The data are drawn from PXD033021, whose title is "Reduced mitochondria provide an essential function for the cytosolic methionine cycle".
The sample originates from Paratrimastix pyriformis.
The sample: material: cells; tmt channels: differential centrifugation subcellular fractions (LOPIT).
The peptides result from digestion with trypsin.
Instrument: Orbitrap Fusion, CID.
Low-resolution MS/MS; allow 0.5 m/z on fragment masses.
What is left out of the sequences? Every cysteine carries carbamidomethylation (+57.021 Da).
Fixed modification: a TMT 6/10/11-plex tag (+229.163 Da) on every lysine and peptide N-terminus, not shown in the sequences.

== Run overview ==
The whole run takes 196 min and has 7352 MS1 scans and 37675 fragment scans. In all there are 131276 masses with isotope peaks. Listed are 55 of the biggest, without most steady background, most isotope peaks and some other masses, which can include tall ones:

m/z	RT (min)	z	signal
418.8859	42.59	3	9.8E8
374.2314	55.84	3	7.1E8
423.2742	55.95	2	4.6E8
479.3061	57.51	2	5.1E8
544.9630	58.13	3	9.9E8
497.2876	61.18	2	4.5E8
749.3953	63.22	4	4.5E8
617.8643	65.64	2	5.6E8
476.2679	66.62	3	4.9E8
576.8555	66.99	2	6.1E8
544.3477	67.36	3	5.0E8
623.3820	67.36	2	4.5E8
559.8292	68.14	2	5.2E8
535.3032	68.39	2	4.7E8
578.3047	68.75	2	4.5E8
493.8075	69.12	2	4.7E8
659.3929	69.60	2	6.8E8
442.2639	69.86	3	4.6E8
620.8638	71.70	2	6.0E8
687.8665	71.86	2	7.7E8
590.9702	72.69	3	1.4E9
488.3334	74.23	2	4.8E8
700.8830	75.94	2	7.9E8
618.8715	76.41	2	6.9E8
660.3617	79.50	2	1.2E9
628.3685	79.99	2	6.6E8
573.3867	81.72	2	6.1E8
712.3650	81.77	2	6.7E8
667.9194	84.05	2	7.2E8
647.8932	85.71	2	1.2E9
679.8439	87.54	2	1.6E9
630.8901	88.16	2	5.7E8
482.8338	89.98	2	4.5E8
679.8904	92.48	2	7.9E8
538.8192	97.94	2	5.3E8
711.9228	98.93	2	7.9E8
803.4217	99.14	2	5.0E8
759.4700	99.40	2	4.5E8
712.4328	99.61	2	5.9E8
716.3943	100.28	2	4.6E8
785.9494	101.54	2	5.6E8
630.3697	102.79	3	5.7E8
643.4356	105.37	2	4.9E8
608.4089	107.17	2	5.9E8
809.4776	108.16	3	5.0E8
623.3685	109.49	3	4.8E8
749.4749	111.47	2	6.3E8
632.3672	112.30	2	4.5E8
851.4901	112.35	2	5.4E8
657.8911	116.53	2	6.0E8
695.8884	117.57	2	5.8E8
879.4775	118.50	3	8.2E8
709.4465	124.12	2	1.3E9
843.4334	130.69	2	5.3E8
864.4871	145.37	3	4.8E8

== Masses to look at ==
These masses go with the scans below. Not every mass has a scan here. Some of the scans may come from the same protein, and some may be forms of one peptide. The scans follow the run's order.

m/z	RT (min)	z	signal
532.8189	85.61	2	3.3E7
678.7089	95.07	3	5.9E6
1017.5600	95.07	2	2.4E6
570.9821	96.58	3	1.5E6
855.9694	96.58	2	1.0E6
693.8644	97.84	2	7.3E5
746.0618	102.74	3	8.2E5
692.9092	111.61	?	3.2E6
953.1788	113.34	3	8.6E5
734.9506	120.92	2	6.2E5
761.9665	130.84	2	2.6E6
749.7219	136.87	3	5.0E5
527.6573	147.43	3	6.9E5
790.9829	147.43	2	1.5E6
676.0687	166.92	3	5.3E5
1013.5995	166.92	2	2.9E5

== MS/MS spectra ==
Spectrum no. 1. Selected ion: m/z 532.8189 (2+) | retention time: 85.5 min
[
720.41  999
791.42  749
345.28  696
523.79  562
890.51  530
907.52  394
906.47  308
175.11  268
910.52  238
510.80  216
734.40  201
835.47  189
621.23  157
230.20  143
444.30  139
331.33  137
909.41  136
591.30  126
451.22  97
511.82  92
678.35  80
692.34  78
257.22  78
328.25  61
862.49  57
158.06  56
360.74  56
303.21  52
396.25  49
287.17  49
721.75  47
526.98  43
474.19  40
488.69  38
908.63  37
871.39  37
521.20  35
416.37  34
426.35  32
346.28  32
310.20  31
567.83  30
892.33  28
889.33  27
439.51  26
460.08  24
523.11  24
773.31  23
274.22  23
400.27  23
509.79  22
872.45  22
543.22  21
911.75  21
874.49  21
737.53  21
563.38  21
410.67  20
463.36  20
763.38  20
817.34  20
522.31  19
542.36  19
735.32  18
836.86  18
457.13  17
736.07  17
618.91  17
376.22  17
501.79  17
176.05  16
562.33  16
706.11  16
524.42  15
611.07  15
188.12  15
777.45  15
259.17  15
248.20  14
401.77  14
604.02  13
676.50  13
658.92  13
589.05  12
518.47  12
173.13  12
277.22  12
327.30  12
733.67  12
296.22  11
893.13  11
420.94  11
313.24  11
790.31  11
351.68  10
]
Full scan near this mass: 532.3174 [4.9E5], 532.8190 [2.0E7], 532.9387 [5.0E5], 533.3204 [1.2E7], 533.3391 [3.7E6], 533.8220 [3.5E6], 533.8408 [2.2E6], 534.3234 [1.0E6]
Peptide call: TIFEAVR
Reliability: 99%
Protein: Integral membrane protein (PAPYR_4667, A0ABQ8ULN5)
Interpreted peaks:
y1-NH3 158.06
y1 175.11
y2-NH3 257.22
y2 274.22
a1 303.21
y3-NH3 328.25
b1 331.33
y3 345.28
a2 416.37
b2-H2O 426.35
b2 444.30
y4 474.19
p-H2O^2 523.79
a3 563.38
b3 591.30
y5 621.23
b4 720.41
y6 734.40
y6+i 735.32
b5 791.42
a6 862.49
b6 890.51

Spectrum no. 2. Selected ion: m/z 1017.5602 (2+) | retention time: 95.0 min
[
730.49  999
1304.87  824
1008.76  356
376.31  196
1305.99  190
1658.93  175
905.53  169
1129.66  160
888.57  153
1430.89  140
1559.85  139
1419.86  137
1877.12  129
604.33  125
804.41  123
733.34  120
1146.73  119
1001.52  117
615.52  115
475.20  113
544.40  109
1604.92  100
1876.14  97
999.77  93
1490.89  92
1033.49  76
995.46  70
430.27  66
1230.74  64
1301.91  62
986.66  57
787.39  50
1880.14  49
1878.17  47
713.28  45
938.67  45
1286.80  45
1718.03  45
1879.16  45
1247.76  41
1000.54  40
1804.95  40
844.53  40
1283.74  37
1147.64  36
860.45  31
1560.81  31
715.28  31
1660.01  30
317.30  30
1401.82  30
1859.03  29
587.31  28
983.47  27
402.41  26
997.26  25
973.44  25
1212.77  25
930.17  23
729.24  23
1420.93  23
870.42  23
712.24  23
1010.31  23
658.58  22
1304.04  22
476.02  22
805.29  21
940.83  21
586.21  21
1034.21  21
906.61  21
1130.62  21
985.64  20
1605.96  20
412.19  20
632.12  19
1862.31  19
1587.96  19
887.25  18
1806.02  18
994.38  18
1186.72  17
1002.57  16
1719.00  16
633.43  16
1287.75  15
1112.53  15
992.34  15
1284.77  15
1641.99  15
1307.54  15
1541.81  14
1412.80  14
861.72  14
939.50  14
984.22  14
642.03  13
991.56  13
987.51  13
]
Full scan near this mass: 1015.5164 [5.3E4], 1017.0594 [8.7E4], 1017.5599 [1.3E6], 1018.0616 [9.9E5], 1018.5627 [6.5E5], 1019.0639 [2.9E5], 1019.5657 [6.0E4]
Peptide call: SINADGTLQTAEEVK
Reliability: 99%
Protein: Integral membrane protein (PAPYR_4667, A0ABQ8ULN5)
Interpreted peaks:
b1 317.30
y1 376.31
a2 402.41
b2 430.27
b3 544.40
y3 604.33
b4 615.52
b5 730.49
y4 733.34
b6 787.39
y5 804.41
y5+i 805.29
a7 860.45
b7 888.57
y6 905.53
y6+i 906.61
b8 1001.52
b8+i 1002.57
p-H2O^2 1008.76
b9 1129.66
b9+i 1130.62
y8 1146.73
y8+i 1147.64
b10-H2O 1212.77
y9 1247.76
b11-H2O 1283.74
y10-H2O 1286.80
b11 1301.91
y10 1304.87
y10+i 1305.99
y11-H2O 1401.82
b12-H2O 1412.80
y11 1419.86
y11+i 1420.93
b12 1430.89
y12 1490.89
b13-H2O 1541.81
b13 1559.85
b13+i 1560.81
y13 1604.92
y13+i 1605.96
b14 1658.93
b14+i 1660.01
y14 1718.03
y14+i 1719.00

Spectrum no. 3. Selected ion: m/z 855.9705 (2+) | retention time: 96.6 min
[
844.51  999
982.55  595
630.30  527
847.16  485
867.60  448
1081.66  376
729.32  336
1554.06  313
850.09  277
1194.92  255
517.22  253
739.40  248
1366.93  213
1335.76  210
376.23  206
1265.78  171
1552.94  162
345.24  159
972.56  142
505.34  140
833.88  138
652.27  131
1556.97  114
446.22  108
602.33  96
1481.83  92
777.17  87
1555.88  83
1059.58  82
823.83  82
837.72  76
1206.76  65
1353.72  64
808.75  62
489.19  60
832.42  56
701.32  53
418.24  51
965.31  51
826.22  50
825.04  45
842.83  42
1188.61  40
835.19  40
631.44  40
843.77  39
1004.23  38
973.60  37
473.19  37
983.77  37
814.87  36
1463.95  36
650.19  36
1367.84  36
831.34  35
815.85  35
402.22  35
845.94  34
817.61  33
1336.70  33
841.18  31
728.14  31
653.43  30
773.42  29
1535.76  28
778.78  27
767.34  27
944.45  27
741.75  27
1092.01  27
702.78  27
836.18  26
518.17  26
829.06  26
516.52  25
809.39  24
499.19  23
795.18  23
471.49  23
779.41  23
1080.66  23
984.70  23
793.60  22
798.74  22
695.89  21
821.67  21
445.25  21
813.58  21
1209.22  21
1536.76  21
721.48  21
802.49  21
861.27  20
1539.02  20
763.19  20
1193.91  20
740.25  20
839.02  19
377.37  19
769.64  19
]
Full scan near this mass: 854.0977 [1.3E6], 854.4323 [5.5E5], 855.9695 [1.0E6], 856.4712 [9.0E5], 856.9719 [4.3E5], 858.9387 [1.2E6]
Peptide call: DTALVDQSFEK
Reliability: 99%
Protein: Cilia- and flagella-associated protein 58 (PAPYR_8556, A0ABQ8UAD3)
Interpreted peaks:
b1 345.24
y1 376.23
y1+i 377.37
a2 418.24
b2 446.22
a3 489.19
b3-H2O 499.19
y2 505.34
b3 517.22
b3+i 518.17
a4 602.33
b4 630.30
b4+i 631.44
y3 652.27
y3+i 653.43
y4-H2O 721.48
b5 729.32
y4 739.40
y4+i 740.25
b6 844.51
p-H2O^2 847.16
y5 867.60
b7 972.56
b7+i 973.60
y6 982.55
b8 1059.58
y7 1081.66
b9-H2O 1188.61
y8 1194.92
b9 1206.76
y9 1265.78
b10 1335.76
b10+i 1336.70
y10 1366.93
y10+i 1367.84

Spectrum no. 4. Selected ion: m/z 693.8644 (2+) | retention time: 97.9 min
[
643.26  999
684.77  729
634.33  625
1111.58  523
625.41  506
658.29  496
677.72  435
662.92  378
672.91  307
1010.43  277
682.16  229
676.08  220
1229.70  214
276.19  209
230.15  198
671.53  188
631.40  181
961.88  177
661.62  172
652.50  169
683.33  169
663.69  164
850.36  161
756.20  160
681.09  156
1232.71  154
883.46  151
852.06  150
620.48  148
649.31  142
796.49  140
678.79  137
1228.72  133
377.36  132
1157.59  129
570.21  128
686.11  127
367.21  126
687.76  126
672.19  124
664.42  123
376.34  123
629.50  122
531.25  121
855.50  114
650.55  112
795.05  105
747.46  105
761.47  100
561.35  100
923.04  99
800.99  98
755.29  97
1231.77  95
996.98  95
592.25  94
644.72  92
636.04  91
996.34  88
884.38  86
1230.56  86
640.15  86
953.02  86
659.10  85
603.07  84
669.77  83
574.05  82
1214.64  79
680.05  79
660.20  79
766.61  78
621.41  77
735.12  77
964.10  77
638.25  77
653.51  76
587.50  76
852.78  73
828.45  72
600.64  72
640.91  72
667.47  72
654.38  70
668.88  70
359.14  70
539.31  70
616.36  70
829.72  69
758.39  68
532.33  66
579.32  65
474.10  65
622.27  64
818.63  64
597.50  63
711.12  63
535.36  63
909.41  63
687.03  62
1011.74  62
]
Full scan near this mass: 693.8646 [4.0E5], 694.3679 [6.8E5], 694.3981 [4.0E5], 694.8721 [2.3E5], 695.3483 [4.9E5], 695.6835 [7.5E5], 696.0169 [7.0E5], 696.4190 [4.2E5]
Peptide call: FTGGGFSLDRT
Reliability: 99%
Protein: Cilia- and flagella-associated protein 58 (PAPYR_8556, A0ABQ8UAD3)
Interpreted peaks:
y2 276.19
b1 377.36
b3 535.36
b4 592.25
b5-H2O 631.40
b10^2 634.33
b5 649.31
p-H2O^2 684.77
b6 796.49
b7 883.46
b7+i 884.38
y9 909.41
y10 1010.43
b9 1111.58

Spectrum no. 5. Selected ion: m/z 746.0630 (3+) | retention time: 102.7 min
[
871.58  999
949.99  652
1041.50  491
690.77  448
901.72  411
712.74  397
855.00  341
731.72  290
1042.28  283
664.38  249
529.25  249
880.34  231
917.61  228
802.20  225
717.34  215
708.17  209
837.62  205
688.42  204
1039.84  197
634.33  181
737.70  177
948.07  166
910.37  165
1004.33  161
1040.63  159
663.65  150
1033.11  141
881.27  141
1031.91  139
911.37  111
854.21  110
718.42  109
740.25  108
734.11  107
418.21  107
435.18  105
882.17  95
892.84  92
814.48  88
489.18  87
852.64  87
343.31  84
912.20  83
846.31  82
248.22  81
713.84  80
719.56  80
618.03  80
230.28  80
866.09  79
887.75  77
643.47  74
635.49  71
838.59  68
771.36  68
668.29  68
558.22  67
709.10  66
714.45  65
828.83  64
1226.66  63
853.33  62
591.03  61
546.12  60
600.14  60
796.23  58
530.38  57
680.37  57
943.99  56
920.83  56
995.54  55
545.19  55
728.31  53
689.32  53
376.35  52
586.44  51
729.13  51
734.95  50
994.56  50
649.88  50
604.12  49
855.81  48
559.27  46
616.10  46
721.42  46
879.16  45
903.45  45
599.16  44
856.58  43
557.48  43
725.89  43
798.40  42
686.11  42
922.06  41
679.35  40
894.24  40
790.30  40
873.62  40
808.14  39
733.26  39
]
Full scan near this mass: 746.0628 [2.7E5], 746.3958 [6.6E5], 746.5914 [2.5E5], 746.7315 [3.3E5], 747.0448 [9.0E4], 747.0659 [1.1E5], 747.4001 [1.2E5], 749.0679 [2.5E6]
Peptide call: LADRPTQWEYLAQPYR
Reliability: 90%
Protein: Uncharacterized protein (PAPYR_9435, A0ABQ8UAZ2)
Interpreted peaks:
b1 or b4^2 343.31
y3-NH3 418.21
y3 435.18
b3 529.25
b3+i 530.38
y5 634.33
y5+i 635.49
p-H2O^3 740.25
b11^2 802.20
b12^2 837.62
y13^2 854.21
b13^2 901.72
y7 910.37
y7+i 911.37
b14^2 949.99
b7-NH3 994.56
b15^2 1031.91

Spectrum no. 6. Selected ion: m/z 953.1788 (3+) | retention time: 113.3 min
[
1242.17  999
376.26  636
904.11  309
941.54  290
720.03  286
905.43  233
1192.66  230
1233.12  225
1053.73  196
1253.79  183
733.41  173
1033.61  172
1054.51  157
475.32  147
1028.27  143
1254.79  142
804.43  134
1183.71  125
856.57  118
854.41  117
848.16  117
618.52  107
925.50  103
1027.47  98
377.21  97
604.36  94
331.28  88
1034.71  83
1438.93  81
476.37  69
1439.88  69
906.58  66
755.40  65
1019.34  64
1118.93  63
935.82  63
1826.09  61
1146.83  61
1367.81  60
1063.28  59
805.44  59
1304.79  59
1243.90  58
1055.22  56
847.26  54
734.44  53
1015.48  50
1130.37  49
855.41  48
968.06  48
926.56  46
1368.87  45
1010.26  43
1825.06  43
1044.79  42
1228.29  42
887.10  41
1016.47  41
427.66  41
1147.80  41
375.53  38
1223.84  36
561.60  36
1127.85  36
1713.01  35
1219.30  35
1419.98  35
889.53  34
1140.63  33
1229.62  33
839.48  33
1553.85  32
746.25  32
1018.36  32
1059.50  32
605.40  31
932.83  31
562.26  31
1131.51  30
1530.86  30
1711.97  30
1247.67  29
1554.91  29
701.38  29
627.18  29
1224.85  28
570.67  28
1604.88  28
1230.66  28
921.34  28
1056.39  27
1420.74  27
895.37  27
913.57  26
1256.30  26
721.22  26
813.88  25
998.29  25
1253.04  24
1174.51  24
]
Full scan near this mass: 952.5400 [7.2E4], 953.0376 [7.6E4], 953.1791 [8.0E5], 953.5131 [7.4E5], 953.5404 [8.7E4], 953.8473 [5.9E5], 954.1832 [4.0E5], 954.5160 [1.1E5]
Relative to scan 2, the neutral mass is about 823.41 Da heavier. Shared peaks include that scan's y1, y3, y4, y5, y6, y9, y10 and y13. Moved by the same mass: scan 2's b1 to 1140.63 (b9 here), b2 to 1253.79 (b10 here), b3 to 1367.81 (b11 here), b5 to 1553.85 (b13 here), b7 to 1711.97 (b15 here).
Peptide call: TPPTEVAQSINADGTLQTAEEVK
Reliability: 99%
Protein: Integral membrane protein (PAPYR_4667, A0ABQ8ULN5)
Interpreted peaks:
b1 331.28
y1 376.26
y1+i 377.21
y2 475.32
y3 604.36
y3+i 605.40
b12^2 720.03
y4 733.41
y4+i 734.44
b5 755.40
y5 804.43
y5+i 805.44
b6 854.41
b6+i 855.41
b15^2 856.57
b16-H2O^2 904.11
y6 905.43
y6+i 906.58
b7 925.50
b7+i 926.56
b18^2 1027.47
y7 1033.61
y7+i 1034.71
b9 1140.63
b22-H2O^2 or b22-NH3^2 1233.12
y9 1247.67
b10 1253.79
b10+i 1254.79
y10 1304.79
b11 1367.81
b11+i 1368.87
b13 1553.85
b13+i 1554.91
y13 1604.88
b15 1711.97
b15+i 1713.01
b16 1825.06

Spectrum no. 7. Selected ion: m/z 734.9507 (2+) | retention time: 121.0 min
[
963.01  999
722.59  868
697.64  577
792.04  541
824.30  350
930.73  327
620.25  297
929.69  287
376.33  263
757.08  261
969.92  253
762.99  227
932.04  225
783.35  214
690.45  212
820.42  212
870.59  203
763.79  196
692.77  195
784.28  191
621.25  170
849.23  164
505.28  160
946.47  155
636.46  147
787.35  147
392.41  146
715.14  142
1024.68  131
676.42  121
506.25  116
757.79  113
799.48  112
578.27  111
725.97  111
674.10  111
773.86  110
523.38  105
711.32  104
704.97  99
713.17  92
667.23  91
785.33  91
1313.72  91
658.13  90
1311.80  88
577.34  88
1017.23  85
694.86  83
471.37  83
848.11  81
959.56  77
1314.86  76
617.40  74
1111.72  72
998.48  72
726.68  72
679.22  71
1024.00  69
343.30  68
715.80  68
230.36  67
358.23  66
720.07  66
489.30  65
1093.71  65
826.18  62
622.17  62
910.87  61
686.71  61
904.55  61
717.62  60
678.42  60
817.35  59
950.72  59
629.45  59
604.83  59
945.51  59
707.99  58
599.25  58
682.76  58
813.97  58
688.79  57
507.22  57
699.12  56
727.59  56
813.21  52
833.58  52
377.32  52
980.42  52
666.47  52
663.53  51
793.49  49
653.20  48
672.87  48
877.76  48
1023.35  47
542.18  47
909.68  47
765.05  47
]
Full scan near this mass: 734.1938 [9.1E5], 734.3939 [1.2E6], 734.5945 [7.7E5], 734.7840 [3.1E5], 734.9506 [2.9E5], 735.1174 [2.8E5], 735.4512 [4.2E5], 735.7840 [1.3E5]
Peptide call: QQLSLFFK
Reliability: 45%
Lower-ranked matches: anything else (55%)
Protein: Reverse transcriptase domain-containing protein (PAPYR_10831, A0ABQ8U9D1), if the peptide is right
Interpreted peaks:
y1 376.33
y1+i 377.32
y4^2 392.41
y2-H2O 505.28
y2 523.38
b3 599.25
p-H2O^2 725.97
y4 783.35
b5 799.48
y5 870.59
b6 946.47
y7 1111.72

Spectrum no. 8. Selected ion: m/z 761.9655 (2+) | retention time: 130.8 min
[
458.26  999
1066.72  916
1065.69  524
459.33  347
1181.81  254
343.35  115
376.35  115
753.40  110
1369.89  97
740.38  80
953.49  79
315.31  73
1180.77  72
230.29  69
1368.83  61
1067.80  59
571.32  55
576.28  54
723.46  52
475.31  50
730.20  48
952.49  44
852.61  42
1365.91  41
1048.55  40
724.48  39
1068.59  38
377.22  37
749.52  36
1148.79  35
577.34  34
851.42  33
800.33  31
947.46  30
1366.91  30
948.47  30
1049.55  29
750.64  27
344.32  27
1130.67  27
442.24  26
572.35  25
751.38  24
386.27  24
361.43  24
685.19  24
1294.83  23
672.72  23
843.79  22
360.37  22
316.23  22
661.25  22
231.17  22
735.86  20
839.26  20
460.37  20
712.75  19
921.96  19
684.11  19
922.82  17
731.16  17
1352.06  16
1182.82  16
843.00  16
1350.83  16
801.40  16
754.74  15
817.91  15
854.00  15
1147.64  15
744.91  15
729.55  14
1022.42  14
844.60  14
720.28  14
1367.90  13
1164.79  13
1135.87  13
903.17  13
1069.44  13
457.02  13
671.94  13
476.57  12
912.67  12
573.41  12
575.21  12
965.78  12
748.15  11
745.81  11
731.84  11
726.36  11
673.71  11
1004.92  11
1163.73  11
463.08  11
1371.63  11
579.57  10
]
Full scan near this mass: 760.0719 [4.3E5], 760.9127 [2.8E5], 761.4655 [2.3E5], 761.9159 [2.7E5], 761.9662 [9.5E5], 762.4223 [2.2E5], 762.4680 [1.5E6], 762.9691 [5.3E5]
Peptide call: unassigned

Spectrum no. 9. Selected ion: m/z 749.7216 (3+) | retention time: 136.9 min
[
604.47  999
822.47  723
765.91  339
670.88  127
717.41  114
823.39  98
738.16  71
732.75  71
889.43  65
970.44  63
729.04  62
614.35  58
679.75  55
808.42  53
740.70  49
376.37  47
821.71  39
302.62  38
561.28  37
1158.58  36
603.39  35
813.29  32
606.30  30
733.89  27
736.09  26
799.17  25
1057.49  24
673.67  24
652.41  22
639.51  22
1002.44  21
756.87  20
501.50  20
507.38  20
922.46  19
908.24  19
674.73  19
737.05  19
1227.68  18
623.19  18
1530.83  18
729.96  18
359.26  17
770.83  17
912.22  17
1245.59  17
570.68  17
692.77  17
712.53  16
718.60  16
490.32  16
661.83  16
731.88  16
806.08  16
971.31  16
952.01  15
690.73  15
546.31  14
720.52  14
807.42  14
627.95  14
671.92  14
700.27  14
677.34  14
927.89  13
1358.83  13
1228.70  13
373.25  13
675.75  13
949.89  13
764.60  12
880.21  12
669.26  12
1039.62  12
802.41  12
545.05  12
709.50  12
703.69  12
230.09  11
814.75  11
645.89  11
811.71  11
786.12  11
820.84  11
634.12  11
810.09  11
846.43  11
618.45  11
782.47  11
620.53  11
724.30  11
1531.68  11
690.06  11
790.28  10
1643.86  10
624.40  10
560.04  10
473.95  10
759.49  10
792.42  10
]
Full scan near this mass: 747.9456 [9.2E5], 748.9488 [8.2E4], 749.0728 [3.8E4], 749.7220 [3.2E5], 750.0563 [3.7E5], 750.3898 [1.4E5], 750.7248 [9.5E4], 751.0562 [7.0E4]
Peptide call: MMLDSYSTSLN[Deamidated]GIPMK
Reliability: 95%
Protein: Integral membrane protein (PAPYR_4667, A0ABQ8ULN5)
Interpreted peaks:
y3^2 302.62
y1 376.37
y3 604.47
b9-H2O^2 614.35
y10^2 639.51
b10-H2O^2 670.88
b10^2 679.75
y4 717.41
y4+i 718.60
b12^2 765.91
y6 889.43
b6 970.44
b6+i 971.31
y7 1002.44
b7 1057.49
b8 1158.58

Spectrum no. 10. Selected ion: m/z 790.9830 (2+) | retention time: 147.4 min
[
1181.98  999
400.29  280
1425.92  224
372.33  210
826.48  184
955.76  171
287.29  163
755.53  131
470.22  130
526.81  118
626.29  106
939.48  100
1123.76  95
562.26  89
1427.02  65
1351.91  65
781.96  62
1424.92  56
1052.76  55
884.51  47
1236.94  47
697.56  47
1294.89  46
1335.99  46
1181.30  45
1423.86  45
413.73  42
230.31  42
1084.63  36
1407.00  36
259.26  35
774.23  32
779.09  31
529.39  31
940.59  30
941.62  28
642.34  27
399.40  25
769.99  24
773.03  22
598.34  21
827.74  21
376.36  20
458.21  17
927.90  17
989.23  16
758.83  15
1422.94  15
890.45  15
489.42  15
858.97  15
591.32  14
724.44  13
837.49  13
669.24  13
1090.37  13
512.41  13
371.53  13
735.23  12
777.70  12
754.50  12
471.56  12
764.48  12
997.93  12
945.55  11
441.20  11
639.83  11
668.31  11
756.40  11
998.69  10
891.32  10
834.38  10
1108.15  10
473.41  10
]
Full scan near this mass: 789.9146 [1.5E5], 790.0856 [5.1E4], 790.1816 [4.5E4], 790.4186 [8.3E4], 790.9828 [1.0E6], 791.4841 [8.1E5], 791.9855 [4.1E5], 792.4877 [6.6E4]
Peptide call: GLPEAELLALVAR
Reliability: 99%
Protein: Uncharacterized protein (PAPYR_5489, A0ABQ8UIV6)
Interpreted peaks:
a1 259.26
b1 287.29
a2 372.33
b2 400.29
y5 529.39
a4 598.34
b4 626.29
y6 642.34
b5 697.56
y7 755.53
y7+i 756.40
b6 826.48
y8 884.51
b7 939.48
b7+i 940.59
y9 955.76
b8 1052.76
y10 1084.63
b9 1123.76
y11 1181.98
b10 1236.94
y12 1294.89
b11 1335.99
b12 1407.00

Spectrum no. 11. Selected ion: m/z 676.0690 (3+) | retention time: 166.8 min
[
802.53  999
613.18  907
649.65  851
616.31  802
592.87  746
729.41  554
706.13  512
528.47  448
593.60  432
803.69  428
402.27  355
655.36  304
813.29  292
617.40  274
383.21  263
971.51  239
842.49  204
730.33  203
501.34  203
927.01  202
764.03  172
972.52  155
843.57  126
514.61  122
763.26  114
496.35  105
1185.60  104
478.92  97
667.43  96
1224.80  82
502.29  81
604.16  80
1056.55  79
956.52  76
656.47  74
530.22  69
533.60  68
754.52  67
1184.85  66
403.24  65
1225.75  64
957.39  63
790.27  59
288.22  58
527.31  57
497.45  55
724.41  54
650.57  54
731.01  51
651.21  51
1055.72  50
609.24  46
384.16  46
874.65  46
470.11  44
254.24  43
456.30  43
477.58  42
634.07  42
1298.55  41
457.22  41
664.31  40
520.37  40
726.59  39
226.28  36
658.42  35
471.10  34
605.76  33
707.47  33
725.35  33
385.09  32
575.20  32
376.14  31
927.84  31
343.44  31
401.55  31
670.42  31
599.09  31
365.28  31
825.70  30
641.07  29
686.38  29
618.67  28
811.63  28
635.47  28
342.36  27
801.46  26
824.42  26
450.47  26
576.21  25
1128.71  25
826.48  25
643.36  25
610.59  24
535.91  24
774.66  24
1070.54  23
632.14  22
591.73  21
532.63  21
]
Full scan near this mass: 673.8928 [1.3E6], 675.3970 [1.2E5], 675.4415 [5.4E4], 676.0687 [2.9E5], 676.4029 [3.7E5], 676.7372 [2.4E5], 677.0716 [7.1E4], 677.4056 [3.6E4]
Peptide call: LIAQFPGVELLDVNLR
Reliability: 99%
Protein: Uncharacterized protein (PAPYR_6607, A0ABQ8UET5)
Interpreted peaks:
y2 288.22
y3 402.27
y3+i 403.24
b2 456.30
b7^2 478.92
y4 501.34
y4+i 502.29
b8^2 528.47
y9^2 535.91
b9^2 592.87
y11^2 613.18
y5 616.31
y5+i 617.40
b10^2 649.65
b4 655.36
b4+i 656.47
y12^2 686.38
b11^2 706.13
y6 729.41
y6+i 730.33
b12^2 763.26
b5 802.53
b5+i 803.69
b13^2 813.29
y7 842.49
y7+i 843.57
b15^2 927.01
b7 956.52
y8 971.51
y8+i 972.52
b8 1055.72
y9 1070.54
y11 1224.80
y11+i 1225.75

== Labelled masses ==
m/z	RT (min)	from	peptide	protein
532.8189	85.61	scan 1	TIFEAVR	Integral membrane protein (A0ABQ8ULN5)
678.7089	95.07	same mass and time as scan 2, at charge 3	SINADGTLQTAEEVK	Integral membrane protein (A0ABQ8ULN5)
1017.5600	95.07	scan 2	SINADGTLQTAEEVK	Integral membrane protein (A0ABQ8ULN5)
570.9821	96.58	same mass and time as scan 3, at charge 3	DTALVDQSFEK	Cilia- and flagella-associated protein 58 (A0ABQ8UAD3)
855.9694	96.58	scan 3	DTALVDQSFEK	Cilia- and flagella-associated protein 58 (A0ABQ8UAD3)
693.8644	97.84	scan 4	FTGGGFSLDRT	Cilia- and flagella-associated protein 58 (A0ABQ8UAD3)
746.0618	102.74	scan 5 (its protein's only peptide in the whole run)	LADRPTQWEYLAQPYR	Uncharacterized protein (A0ABQ8UAZ2) (rests on one peptide)
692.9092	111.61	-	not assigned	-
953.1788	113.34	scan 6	TPPTEVAQSINADGTLQTAEEVK	Integral membrane protein (A0ABQ8ULN5)
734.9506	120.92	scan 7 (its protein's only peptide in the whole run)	QQLSLFFK (only a guess)	Reverse transcriptase domain-containing protein (A0ABQ8U9D1), if the peptide is right (rests on one peptide)
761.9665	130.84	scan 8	not assigned	-
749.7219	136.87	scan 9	MMLDSYSTSLN[Deamidated]GIPMK	Integral membrane protein (A0ABQ8ULN5)
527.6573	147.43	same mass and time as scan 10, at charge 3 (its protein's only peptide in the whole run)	GLPEAELLALVAR	Uncharacterized protein (A0ABQ8UIV6) (rests on one peptide)
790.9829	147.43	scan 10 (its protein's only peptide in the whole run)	GLPEAELLALVAR	Uncharacterized protein (A0ABQ8UIV6) (rests on one peptide)
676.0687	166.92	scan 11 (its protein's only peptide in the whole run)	LIAQFPGVELLDVNLR	Uncharacterized protein (A0ABQ8UET5) (rests on one peptide)
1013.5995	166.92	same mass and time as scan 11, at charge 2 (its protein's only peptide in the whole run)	LIAQFPGVELLDVNLR	Uncharacterized protein (A0ABQ8UET5) (rests on one peptide)

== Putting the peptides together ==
- Scans 1, 2, 6 and 9: 4 peptides of Integral membrane protein (PAPYR_4667, A0ABQ8ULN5). These scans cover residues 6-21, 52-74 and 296-302 of its 391 residues.
- Scans 3 and 4: 2 peptides of Cilia- and flagella-associated protein 58 (PAPYR_8556, A0ABQ8UAD3). These scans cover residues 596-606 and 900-910 of its 910 residues.